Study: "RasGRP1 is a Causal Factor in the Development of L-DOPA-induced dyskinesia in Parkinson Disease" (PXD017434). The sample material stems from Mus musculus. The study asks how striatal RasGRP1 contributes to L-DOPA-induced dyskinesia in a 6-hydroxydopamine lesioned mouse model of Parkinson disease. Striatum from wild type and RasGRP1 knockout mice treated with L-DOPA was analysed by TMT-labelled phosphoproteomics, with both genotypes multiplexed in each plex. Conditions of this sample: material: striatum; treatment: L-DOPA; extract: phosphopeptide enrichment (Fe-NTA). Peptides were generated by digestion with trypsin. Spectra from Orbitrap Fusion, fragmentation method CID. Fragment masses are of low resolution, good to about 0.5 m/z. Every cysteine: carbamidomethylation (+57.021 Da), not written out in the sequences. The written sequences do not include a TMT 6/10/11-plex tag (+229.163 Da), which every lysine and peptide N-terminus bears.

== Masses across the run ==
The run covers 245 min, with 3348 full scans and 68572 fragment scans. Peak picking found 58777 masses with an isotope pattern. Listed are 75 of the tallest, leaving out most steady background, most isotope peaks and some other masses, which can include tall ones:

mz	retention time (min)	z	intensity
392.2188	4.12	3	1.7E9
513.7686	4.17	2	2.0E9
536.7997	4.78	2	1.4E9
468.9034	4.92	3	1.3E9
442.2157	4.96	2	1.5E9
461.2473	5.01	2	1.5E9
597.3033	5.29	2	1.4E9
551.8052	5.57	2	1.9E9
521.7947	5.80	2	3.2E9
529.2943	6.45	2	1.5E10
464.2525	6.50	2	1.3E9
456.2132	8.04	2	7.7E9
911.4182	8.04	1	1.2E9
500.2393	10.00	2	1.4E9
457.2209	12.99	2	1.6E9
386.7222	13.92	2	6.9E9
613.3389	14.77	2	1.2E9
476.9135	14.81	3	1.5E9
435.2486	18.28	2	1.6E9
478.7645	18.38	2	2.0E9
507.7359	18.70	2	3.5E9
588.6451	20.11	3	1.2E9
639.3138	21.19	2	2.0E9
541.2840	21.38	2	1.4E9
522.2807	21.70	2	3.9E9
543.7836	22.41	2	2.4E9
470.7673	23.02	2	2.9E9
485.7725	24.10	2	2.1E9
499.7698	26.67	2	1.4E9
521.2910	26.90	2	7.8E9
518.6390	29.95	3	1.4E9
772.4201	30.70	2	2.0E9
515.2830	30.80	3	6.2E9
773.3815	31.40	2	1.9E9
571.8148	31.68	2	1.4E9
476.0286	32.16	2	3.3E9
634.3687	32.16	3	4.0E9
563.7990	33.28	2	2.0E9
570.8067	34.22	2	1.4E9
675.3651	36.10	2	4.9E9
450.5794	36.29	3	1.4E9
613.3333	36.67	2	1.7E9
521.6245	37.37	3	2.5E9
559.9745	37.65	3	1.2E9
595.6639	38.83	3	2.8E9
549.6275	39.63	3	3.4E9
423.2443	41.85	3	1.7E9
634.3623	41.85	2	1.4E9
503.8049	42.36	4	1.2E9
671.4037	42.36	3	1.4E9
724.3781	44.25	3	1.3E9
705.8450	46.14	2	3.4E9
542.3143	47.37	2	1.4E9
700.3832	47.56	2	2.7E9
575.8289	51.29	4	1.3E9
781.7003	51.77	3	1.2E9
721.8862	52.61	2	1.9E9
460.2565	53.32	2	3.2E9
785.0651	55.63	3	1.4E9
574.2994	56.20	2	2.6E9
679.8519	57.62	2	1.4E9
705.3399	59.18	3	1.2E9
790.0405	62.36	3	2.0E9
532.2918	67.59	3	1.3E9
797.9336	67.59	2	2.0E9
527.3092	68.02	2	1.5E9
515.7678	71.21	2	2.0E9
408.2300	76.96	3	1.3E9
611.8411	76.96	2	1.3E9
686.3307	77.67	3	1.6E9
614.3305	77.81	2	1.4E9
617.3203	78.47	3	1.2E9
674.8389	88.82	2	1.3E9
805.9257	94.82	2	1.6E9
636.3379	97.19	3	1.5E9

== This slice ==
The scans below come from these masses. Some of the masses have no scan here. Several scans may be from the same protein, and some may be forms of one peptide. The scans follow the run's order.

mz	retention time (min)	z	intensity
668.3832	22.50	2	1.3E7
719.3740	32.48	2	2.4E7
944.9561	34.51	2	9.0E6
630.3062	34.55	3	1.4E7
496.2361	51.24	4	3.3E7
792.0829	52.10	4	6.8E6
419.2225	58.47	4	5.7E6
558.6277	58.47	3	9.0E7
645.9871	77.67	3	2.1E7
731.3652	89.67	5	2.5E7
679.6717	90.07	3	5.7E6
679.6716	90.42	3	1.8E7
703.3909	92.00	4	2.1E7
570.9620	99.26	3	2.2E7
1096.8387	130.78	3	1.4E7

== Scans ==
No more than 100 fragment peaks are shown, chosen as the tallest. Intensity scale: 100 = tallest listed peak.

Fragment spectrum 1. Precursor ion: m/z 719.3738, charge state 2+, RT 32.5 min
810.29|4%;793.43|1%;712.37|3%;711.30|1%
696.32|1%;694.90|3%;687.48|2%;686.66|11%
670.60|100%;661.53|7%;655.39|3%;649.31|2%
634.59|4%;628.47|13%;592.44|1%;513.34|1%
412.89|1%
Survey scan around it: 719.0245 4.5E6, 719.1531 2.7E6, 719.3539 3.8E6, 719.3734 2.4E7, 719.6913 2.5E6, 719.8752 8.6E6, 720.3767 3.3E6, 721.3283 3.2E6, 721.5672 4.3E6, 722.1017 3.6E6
Annotated peaks: 810.29 -> y6; 628.47 -> b4; 712.37 -> y6-H3PO4; 670.60 -> p-H3PO4 2+
Peptide candidates: {"AIVDQRPS[+79.9663]SR": "speculative", "AIVDQRPSS[+79.9663]R": "speculative"}
Positional isomers that this scan does not fully resolve.

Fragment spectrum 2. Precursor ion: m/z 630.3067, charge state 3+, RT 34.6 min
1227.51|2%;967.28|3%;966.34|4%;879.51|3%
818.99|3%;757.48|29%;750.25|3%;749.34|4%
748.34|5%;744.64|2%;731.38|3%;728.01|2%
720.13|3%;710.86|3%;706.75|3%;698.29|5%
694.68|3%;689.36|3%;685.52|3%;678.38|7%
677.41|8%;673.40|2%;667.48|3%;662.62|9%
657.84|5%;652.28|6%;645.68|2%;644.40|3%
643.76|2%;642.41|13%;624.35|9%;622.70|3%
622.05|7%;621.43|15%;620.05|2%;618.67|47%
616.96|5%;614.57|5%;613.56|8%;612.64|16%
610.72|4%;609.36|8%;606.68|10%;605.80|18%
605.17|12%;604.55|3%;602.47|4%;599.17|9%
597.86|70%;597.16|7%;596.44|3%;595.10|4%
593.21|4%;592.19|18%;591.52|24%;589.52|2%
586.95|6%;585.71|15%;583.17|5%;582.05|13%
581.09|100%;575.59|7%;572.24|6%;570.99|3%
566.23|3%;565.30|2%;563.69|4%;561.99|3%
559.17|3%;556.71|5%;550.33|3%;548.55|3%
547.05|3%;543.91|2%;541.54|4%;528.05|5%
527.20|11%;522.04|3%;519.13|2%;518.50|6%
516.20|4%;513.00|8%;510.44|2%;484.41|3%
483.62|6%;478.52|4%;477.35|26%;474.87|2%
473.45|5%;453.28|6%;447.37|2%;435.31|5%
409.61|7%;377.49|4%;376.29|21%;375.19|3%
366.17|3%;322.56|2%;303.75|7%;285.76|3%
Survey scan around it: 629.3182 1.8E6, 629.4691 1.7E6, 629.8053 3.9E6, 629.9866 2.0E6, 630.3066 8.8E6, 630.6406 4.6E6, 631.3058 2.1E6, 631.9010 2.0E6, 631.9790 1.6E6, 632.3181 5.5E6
Annotated peaks: 376.29 -> y1; 477.35 -> y2; 662.62 -> y4; 966.34 -> b7; 1227.51 -> b10; 757.48 -> b13 2+; 642.41 -> b5-H3PO4; 527.20 -> b8 2+ or y8 2+; 605.17 -> y3 or b10-H2O 2+; 597.86 -> p-H3PO4 3+; 624.35 -> p-H2O 3+; 967.28 -> b7 13C
Peptide candidates: {"AQSGS[+79.9663]PESSSGQTK": "good", "AQSGSPES[+79.9663]SSGQTK": "speculative"}
Positional isomers that this scan does not fully resolve.

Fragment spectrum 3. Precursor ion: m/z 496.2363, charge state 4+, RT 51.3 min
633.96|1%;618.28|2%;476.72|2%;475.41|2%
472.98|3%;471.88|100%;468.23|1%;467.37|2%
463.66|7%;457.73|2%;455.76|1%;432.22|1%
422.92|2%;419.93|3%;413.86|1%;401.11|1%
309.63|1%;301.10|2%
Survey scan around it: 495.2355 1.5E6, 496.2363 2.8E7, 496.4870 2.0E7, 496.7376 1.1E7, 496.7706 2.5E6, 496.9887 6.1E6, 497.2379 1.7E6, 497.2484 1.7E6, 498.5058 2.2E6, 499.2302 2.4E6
Annotated peaks: 419.93 -> y11 3+; 422.92 -> b10-H3PO4 3+; 471.88 -> p-H3PO4 4+
Peptide candidates: {"TNS[+79.9663]IGHNPPHWGAER": "tentative", "T[+79.9663]NSIGHNPPHWGAER": "speculative"}
Positional isomers that this scan does not fully resolve.

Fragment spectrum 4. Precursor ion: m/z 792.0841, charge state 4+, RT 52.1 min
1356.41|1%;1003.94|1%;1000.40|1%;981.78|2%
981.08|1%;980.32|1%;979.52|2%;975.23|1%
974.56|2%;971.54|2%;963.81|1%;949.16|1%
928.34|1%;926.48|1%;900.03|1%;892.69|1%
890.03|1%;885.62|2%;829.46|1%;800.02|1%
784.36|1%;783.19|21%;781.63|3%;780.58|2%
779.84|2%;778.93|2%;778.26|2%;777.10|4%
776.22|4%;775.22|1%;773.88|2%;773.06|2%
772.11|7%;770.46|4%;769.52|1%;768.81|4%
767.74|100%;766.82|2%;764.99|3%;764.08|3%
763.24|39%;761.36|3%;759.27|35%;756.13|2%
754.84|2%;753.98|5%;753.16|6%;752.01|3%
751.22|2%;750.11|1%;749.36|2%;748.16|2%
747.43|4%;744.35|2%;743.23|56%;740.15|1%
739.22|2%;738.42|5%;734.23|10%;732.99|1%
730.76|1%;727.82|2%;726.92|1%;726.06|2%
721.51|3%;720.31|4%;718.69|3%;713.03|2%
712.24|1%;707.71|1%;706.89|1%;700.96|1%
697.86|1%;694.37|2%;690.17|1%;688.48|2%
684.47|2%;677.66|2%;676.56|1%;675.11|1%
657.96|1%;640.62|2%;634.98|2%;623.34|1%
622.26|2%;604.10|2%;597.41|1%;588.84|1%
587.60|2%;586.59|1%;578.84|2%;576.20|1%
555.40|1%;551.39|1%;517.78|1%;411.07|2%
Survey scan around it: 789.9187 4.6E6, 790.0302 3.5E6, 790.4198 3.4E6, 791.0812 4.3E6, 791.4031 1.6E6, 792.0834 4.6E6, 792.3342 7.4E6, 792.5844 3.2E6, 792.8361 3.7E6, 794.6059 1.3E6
Annotated peaks: no assignments
Peptide candidates: unknown

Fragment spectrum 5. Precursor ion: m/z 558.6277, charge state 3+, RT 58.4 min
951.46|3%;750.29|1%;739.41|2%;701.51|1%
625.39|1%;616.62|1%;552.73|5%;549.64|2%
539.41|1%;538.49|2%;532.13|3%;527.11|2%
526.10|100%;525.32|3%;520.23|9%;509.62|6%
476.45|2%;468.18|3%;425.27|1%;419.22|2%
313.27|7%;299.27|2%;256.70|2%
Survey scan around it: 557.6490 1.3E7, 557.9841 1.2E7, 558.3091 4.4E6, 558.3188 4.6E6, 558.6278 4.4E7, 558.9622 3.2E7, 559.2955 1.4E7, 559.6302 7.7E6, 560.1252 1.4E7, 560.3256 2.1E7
Annotated peaks: 739.41 -> y6; 525.32 -> b7 2+; 256.70 -> b3-H3PO4 2+; 520.23 -> b8-H3PO4 2+ or y4-H2O; 526.10 -> p-H3PO4 3+; 552.73 -> p-H2O 3+
Peptide candidates: {"RGS[+79.9663]LPDNSILHR": "firm"}

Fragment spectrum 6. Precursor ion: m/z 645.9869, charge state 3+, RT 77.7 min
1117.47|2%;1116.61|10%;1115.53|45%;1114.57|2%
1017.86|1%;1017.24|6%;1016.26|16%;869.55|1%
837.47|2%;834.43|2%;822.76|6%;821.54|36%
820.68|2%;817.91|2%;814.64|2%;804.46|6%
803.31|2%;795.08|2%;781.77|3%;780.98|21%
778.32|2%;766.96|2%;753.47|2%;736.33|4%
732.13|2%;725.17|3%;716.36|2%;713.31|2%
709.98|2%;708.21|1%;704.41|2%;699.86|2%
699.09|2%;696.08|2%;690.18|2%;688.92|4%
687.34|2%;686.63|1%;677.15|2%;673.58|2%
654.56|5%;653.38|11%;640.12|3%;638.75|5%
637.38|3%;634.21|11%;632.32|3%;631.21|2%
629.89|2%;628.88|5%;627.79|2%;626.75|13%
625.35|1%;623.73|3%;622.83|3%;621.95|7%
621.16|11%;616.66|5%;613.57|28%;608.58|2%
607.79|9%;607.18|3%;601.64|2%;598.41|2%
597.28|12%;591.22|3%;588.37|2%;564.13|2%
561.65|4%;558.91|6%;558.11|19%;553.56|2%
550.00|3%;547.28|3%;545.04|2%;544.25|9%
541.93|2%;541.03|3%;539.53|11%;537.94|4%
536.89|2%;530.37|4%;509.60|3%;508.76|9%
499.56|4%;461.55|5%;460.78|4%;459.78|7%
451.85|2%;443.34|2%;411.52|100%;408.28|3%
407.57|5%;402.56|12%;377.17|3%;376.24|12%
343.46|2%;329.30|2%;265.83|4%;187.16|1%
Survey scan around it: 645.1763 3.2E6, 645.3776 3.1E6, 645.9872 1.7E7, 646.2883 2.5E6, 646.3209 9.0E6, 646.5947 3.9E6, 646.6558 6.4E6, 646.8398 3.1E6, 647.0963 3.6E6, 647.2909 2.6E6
Annotated peaks: 376.24 -> y1; 539.53 -> y2; 653.38 -> y3; 821.54 -> y5; 411.52 -> y5 2+; 1016.26 -> b7; 508.76 -> b7 2+; 1115.53 -> b8; 780.98 -> b12 2+; 716.36 -> b5-H3PO4; 402.56 -> b6-H3PO4 2+; 459.78 -> b7-H3PO4 2+; 1114.57 -> b9-H3PO4; 558.11 -> b9-H3PO4 2+ or b8 2+; 613.57 -> p-H3PO4 3+; 377.17 -> y1 13C; 654.56 -> y3 13C; 1017.24 -> b7 13C; 1116.61 -> b8 13C
Peptide candidates: {"S[+79.9663]QSTTSDVPANYK": "tentative", "SQS[+79.9663]TTSDVPANYK": "tentative", "SQST[+79.9663]TSDVPANYK": "speculative"}
Positional isomers that this scan does not fully resolve.

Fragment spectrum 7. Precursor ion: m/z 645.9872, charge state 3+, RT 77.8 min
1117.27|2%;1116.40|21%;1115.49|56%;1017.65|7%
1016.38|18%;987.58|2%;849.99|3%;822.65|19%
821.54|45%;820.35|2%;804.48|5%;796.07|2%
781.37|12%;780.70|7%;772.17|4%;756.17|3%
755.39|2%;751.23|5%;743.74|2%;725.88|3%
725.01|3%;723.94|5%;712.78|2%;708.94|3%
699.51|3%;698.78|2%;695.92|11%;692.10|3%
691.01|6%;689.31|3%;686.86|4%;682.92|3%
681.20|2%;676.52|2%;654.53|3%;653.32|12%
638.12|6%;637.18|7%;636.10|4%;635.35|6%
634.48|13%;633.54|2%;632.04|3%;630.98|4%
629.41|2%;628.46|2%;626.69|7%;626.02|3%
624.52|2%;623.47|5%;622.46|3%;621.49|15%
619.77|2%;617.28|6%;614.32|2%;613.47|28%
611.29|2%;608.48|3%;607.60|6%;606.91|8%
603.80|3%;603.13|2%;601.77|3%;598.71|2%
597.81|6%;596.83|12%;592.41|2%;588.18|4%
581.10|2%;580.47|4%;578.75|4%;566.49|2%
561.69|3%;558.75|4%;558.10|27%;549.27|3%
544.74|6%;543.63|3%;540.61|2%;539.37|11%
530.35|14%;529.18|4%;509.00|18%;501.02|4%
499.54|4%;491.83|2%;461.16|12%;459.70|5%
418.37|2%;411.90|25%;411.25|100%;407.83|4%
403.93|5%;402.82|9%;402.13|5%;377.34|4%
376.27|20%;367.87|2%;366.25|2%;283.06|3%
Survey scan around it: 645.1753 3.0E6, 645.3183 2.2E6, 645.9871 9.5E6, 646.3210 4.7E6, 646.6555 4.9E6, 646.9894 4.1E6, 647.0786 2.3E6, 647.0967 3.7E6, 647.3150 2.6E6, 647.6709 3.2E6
Annotated peaks: 376.27 -> y1; 539.37 -> y2; 653.32 -> y3; 821.54 -> y5; 411.25 -> y5 2+; 461.16 -> y6 2+; 601.77 -> y8 2+; 1016.38 -> b7; 509.00 -> b7 2+; 1115.49 -> b8; 558.10 -> b9-H3PO4 2+ or b8 2+; 613.47 -> p-H3PO4 3+; 377.34 -> y1 13C; 822.65 -> y5 13C; 1116.40 -> b8 13C
Peptide candidates: {"SQSTTS[+79.9663]DVPANYK": "speculative", "SQSTT[+79.9663]SDVPANYK": "speculative", "SQS[+79.9663]TTSDVPANYK": "speculative", "S[+79.9663]QSTTSDVPANYK": "speculative"}
Positional isomers that this scan does not fully resolve.

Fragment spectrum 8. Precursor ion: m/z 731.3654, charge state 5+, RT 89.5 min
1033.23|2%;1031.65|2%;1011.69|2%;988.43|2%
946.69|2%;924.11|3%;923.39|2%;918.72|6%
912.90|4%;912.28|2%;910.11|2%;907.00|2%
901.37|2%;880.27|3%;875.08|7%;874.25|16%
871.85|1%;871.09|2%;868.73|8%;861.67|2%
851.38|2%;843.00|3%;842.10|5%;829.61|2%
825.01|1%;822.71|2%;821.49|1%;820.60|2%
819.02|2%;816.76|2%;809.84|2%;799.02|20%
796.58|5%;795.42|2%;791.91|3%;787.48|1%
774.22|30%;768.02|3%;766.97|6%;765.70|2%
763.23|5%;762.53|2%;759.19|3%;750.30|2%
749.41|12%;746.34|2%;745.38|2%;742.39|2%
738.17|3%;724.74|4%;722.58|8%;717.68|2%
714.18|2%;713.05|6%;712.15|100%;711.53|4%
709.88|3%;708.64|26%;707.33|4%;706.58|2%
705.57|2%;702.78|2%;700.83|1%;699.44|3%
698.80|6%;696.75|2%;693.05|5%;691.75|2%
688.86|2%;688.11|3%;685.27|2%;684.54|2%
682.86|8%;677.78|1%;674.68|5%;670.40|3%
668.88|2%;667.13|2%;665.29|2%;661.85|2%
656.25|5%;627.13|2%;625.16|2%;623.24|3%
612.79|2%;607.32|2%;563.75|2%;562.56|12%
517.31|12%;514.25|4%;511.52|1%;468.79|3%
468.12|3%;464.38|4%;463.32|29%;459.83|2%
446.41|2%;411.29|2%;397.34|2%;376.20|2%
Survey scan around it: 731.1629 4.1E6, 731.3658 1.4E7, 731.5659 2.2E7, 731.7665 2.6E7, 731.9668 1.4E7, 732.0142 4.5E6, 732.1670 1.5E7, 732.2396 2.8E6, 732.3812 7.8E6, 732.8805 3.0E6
Annotated peaks: 463.32 -> y2; 562.56 -> y3; 861.67 -> y6; 918.72 -> y7; 874.25 -> y21 3+; 708.64 -> b4-NH3; 684.54 -> b5-H3PO4; 712.15 -> p-H3PO4 5+; 464.38 -> y2 13C; 563.75 -> y3 13C
Peptide candidates: {"TNS[+79.9663]IGHNPPHWGAERPFYNHLGGNQVSK": "tentative", "T[+79.9663]NSIGHNPPHWGAERPFYNHLGGNQVSK": "tentative"}
Positional isomers that this scan does not fully resolve.

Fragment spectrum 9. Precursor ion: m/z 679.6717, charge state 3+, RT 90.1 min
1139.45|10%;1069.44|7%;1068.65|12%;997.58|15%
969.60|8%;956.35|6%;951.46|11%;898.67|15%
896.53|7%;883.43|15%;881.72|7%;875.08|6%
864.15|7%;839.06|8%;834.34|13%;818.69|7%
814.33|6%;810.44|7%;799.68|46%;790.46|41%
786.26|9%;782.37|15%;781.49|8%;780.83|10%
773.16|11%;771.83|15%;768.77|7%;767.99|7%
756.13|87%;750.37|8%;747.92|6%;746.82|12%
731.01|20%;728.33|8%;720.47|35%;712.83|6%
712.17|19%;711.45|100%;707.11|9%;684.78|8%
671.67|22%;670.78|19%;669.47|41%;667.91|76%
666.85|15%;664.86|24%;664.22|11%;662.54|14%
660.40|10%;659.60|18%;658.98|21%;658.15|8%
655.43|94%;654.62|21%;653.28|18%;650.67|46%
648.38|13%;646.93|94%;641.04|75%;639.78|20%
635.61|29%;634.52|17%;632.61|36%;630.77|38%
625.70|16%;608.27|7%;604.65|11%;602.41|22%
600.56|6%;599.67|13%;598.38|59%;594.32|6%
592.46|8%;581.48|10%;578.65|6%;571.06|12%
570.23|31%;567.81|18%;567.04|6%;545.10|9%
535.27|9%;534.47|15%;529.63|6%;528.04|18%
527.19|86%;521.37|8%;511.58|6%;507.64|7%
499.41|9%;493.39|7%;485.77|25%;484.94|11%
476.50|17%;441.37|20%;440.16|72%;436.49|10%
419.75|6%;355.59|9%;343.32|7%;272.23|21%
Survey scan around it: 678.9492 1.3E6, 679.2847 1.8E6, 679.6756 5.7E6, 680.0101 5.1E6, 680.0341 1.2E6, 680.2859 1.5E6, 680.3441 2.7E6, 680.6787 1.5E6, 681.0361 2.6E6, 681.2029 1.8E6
Annotated peaks: 272.23 -> y2; 343.32 -> y3; 440.16 -> y4; 527.19 -> y5; 598.38 -> y6; 669.47 -> y7; 898.67 -> y9; 969.60 -> y10; 602.41 -> y12 2+; 630.77 -> y13 2+; 997.58 -> b7; 1068.65 -> b8; 1139.45 -> b9; 570.23 -> b9 2+; 634.52 -> b10 2+; 684.78 -> b11 2+; 720.47 -> b12 2+; 756.13 -> b13 2+; 799.68 -> b14 2+; 671.67 -> b12-H3PO4 2+; 711.45 -> b12-H2O 2+; 707.11 -> b13-H3PO4 2+; 750.37 -> b14-H3PO4 2+; 790.46 -> b14-H2O 2+; 839.06 -> b15-H2O 2+; 834.34 -> b6 or b16-H3PO4 2+; 883.43 -> b16 2+ or b17-H3PO4 2+; 646.93 -> p-H3PO4 3+; 528.04 -> y5 13C
Peptide candidates: {"SVS[+79.9663]PPGYAAQTAASPAPR": "good"}

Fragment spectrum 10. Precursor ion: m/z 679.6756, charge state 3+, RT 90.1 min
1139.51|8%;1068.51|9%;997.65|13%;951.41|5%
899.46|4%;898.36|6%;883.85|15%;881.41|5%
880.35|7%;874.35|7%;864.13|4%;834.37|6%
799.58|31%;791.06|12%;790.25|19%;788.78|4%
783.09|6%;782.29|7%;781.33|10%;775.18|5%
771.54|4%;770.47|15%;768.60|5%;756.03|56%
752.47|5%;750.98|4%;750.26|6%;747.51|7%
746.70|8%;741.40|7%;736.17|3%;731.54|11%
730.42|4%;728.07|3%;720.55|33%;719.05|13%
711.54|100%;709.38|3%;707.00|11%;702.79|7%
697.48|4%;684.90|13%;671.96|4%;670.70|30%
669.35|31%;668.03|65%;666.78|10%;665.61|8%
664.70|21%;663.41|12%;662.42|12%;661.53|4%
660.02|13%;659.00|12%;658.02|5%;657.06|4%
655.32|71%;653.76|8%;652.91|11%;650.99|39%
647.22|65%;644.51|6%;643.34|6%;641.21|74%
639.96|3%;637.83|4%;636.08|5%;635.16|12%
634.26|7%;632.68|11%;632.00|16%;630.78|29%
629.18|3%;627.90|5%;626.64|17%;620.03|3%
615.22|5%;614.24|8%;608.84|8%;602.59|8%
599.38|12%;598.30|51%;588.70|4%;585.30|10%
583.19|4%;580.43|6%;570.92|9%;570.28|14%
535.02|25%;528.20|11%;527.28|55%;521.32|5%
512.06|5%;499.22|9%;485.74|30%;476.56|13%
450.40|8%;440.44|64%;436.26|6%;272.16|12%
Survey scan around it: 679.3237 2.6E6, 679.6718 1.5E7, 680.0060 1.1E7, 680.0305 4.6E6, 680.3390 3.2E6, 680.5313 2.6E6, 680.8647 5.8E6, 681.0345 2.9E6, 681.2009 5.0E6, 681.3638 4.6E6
The same precursor as scan 9 and at about the same time. Recurring here: that scan's b14 2+, y2, y4, y5, y6, y7, y9 and y13 2+.
Annotated peaks: 272.16 -> y2; 440.44 -> y4; 527.28 -> y5; 598.30 -> y6; 669.35 -> y7; 770.47 -> y8; 898.36 -> y9; 630.78 -> y13 2+; 583.19 -> b3; 834.37 -> b6; 1068.51 -> b8; 1139.51 -> b9; 570.28 -> b9 2+; 634.26 -> b10 2+; 684.90 -> b11 2+; 720.55 -> b12 2+; 756.03 -> b13 2+; 799.58 -> b14 2+; 719.05 -> y15-H2O 2+; 585.30 -> b10-H3PO4 2+; 711.54 -> b12-H2O 2+; 707.00 -> b13-H3PO4 2+; 485.74 -> y10 2+ or b8-H3PO4 2+; 647.22 -> p-H3PO4 3+; 528.20 -> y5 13C; 599.38 -> y6 13C; 771.54 -> y8 13C
Peptide candidates: {"SVS[+79.9663]PPGYAAQTAASPAPR": "fair", "S[+79.9663]VSPPGYAAQTAASPAPR": "speculative"}
Positional isomers that this scan does not fully resolve.

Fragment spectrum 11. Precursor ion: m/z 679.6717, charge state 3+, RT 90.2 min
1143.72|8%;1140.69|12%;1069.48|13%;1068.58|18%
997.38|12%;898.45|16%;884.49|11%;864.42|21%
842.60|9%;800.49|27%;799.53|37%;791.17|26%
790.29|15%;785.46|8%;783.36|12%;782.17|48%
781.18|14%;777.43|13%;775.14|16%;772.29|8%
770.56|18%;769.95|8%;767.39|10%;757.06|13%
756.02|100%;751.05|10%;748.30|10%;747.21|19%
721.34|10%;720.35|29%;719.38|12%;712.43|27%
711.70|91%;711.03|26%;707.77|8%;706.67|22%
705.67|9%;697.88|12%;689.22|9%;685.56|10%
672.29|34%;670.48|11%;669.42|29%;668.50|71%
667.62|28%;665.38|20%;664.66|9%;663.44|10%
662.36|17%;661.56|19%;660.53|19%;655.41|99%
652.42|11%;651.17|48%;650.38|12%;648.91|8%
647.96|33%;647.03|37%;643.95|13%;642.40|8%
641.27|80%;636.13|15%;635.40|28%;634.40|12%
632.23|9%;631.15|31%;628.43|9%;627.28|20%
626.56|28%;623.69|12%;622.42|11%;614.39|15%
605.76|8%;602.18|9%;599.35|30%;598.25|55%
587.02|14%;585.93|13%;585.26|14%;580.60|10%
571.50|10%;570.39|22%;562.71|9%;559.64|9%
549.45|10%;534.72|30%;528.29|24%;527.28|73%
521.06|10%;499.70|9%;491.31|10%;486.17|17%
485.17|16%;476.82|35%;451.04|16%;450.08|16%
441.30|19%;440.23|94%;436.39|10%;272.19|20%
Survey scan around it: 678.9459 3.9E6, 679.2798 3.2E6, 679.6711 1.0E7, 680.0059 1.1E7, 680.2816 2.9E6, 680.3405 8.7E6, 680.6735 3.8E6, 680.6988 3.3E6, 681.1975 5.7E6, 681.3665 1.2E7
Same precursor as scan 9 and at about the same time. Recurring here: that scan's b13 2+, b14 2+, y2, y4, y5, y6, y9 and y13 2+.
Annotated peaks: 272.19 -> y2; 440.23 -> y4; 527.28 -> y5; 598.25 -> y6; 770.56 -> y8; 898.45 -> y9; 631.15 -> y13 2+; 777.43 -> b5; 997.38 -> b7; 1068.58 -> b8; 570.39 -> b9 2+; 634.40 -> b10 2+; 720.35 -> b12 2+; 756.02 -> b13 2+; 799.53 -> b14 2+; 585.26 -> b10-H3PO4 2+; 485.17 -> b3-H3PO4 or y10 2+; 647.03 -> p-H3PO4 3+; 441.30 -> y4 13C; 528.29 -> y5 13C; 1069.48 -> b8 13C
Peptide candidates: {"SVS[+79.9663]PPGYAAQTAASPAPR": "tentative", "SVSPPGY[+79.9663]AAQTAASPAPR": "speculative", "S[+79.9663]VSPPGYAAQTAASPAPR": "speculative"}
Positional isomers that this scan does not fully resolve.

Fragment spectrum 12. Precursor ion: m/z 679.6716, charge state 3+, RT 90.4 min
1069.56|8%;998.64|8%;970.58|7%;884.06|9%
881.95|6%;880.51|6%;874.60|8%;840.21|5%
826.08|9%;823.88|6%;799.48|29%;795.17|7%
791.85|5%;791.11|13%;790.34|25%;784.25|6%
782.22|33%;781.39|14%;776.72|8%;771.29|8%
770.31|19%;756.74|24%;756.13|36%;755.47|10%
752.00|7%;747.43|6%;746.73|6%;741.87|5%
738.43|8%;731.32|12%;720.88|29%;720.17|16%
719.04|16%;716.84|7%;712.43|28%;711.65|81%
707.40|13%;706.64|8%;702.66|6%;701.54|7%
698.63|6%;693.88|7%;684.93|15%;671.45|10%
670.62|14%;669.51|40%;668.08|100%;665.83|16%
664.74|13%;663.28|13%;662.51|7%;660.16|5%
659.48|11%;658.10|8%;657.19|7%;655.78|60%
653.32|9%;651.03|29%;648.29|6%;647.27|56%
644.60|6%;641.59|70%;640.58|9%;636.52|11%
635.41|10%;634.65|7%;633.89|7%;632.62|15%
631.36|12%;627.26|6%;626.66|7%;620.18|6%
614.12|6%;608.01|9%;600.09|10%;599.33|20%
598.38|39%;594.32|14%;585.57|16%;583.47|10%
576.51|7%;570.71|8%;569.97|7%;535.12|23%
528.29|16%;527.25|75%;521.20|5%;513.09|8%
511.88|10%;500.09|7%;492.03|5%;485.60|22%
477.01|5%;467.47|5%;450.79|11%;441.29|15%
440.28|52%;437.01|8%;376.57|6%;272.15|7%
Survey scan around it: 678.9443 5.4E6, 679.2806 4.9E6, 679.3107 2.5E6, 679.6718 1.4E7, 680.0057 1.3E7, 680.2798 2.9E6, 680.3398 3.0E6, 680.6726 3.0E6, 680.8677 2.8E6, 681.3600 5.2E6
The same precursor as scan 9 and at about the same time. Recurring here: that scan's b11 2+, b13 2+, y2, y4, y5, y6 and y7.
Annotated peaks: 272.15 -> y2; 440.28 -> y4; 527.25 -> y5; 598.38 -> y6; 669.51 -> y7; 770.31 -> y8; 485.60 -> y10 2+; 583.47 -> b3; 684.93 -> b11 2+; 756.13 -> b13 2+; 970.58 -> b8-H3PO4; 585.57 -> b10-H3PO4 2+; 711.65 -> b12-H2O 2+; 647.27 -> p-H3PO4 3+; 441.29 -> y4 13C; 528.29 -> y5 13C; 599.33 -> y6 13C; 670.62 -> y7 13C; 771.29 -> y8 13C
Peptide candidates: {"SVS[+79.9663]PPGYAAQTAASPAPR": "fair", "SVSPPGY[+79.9663]AAQTAASPAPR": "speculative", "S[+79.9663]VSPPGYAAQTAASPAPR": "speculative"}
Positional isomers that this scan does not fully resolve.

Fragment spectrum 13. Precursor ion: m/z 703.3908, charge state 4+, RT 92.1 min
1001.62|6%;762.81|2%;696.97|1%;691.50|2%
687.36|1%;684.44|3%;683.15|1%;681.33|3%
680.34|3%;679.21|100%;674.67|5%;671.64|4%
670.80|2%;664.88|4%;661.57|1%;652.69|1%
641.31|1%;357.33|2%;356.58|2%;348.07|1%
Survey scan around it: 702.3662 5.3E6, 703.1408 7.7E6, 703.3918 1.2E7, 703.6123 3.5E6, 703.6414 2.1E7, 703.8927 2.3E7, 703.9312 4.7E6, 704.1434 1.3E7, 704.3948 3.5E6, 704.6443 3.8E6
Annotated peaks: 356.58 -> y6-H3PO4 2+; 679.21 -> p-H3PO4 4+
Peptide candidates: {"KVAAGHELQPLAIVDQRPSS[+79.9663]R": "speculative", "KVAAGHELQPLAIVDQRPS[+79.9663]SR": "speculative"}
Positional isomers that this scan does not fully resolve.

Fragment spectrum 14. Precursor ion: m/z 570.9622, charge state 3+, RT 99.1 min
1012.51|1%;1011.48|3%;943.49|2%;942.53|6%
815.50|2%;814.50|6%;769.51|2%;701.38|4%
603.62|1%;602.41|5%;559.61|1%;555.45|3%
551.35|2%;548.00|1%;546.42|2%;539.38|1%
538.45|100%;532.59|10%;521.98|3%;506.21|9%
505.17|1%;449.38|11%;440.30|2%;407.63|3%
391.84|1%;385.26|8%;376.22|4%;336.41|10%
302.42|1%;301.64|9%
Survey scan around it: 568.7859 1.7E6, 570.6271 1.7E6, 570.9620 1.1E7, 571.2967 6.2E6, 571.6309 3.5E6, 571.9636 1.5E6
Annotated peaks: 376.22 -> y1; 602.41 -> y3; 301.64 -> y3 2+; 769.51 -> y4; 385.26 -> y4 2+; 449.38 -> y5 2+; 701.38 -> b4; 814.50 -> b5; 407.63 -> b5 2+; 942.53 -> b6; 336.41 -> y4-H3PO4 2+; 1011.48 -> b7-H3PO4; 506.21 -> b7-H3PO4 2+ or y6 2+; 538.45 -> p-H3PO4 3+; 815.50 -> b5 13C; 943.49 -> b6 13C; 1012.51 -> b7-H3PO4 13C
Peptide candidates: {"LNDELQS[+79.9663]PEK": "good"}

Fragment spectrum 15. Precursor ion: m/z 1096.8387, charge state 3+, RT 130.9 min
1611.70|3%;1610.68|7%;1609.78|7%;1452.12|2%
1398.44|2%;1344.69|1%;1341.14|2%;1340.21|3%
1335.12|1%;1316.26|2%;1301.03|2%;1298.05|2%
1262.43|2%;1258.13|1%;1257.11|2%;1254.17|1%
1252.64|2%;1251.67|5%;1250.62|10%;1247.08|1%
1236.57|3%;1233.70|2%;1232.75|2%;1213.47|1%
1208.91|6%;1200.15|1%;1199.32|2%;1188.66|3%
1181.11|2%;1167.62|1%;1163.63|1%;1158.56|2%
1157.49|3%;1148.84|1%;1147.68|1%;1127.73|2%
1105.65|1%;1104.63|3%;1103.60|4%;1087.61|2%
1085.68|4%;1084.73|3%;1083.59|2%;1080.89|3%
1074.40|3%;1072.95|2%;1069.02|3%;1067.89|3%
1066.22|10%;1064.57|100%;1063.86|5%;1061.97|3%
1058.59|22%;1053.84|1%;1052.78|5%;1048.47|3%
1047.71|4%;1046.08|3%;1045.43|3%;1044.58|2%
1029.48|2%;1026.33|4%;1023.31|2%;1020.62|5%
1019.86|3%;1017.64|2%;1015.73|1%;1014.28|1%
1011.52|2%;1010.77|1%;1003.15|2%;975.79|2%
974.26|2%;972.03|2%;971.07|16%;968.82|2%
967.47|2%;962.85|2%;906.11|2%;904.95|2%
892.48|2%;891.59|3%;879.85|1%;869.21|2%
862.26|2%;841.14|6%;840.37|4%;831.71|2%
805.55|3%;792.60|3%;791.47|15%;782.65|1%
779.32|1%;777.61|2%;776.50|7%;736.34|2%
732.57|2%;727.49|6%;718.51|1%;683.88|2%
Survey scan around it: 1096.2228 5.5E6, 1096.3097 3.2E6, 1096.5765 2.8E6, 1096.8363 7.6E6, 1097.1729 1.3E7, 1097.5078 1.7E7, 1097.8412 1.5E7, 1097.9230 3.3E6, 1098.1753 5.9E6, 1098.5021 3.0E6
Annotated peaks: 1103.60 -> y8; 1250.62 -> y9; 1609.78 -> y12; 1157.49 -> y18 2+; 1257.11 -> b21 2+; 727.49 -> b13-H3PO4 2+; 791.47 -> b14-H3PO4 2+; 971.07 -> b17-H3PO4 2+ or y25-H2O 3+; 1064.57 -> p-H3PO4 3+; 1104.63 -> y8 13C; 1610.68 -> y12 13C
Peptide candidates: {"MGQAGSTIS[+79.9663]NSHAQPFDFPDDSQNAK": "tentative", "MGQAGSTISNS[+79.9663]HAQPFDFPDDSQNAK": "speculative", "MGQAGS[+79.9663]TISNSHAQPFDFPDDSQNAK": "speculative"}
Positional isomers that this scan does not fully resolve.

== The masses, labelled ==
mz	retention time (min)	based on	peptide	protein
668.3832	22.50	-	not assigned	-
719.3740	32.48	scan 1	AIVDQRPS[+79.9663]SR (only a guess)	Gja1, if the peptide is right
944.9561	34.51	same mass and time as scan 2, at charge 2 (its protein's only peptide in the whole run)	AQSGS[+79.9663]PESSSGQTK (site uncertain)	Trerf1 (rests on one peptide)
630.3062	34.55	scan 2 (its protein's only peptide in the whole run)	AQSGS[+79.9663]PESSSGQTK (site uncertain)	Trerf1 (rests on one peptide)
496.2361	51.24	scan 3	TNS[+79.9663]IGHNPPHWGAER (only a guess)	Adcy5, if the peptide is right
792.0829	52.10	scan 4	not assigned	-
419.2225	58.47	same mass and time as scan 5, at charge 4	RGS[+79.9663]LPDNSILHR	Sorbs2
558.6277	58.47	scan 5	RGS[+79.9663]LPDNSILHR	Sorbs2
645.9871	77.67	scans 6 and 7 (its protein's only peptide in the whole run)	S[+79.9663]QSTTSDVPANYK (site uncertain)	Tbc1d22b (rests on one peptide)
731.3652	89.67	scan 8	TNS[+79.9663]IGHNPPHWGAERPFYNHLGGNQVSK (site uncertain)	Adcy5
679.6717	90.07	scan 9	SVS[+79.9663]PPGYAAQTAASPAPR	Adcy5
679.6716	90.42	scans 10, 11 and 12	SVS[+79.9663]PPGYAAQTAASPAPR (site uncertain)	Adcy5
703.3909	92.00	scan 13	KVAAGHELQPLAIVDQRPSS[+79.9663]R (only a guess)	Gja1, if the peptide is right
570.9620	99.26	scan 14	LNDELQS[+79.9663]PEK	Ank3
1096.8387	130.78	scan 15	MGQAGSTIS[+79.9663]NSHAQPFDFPDDSQNAK (site uncertain)	Gja1

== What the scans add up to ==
- Scans 8, 9, 10, 11 and 12: 2 peptides of Adenylate cyclase type 5 (Adcy5, P84309). These scans cover residues 6-23 and 665-692 of its 1262 residues. Scan 3 may belong here too.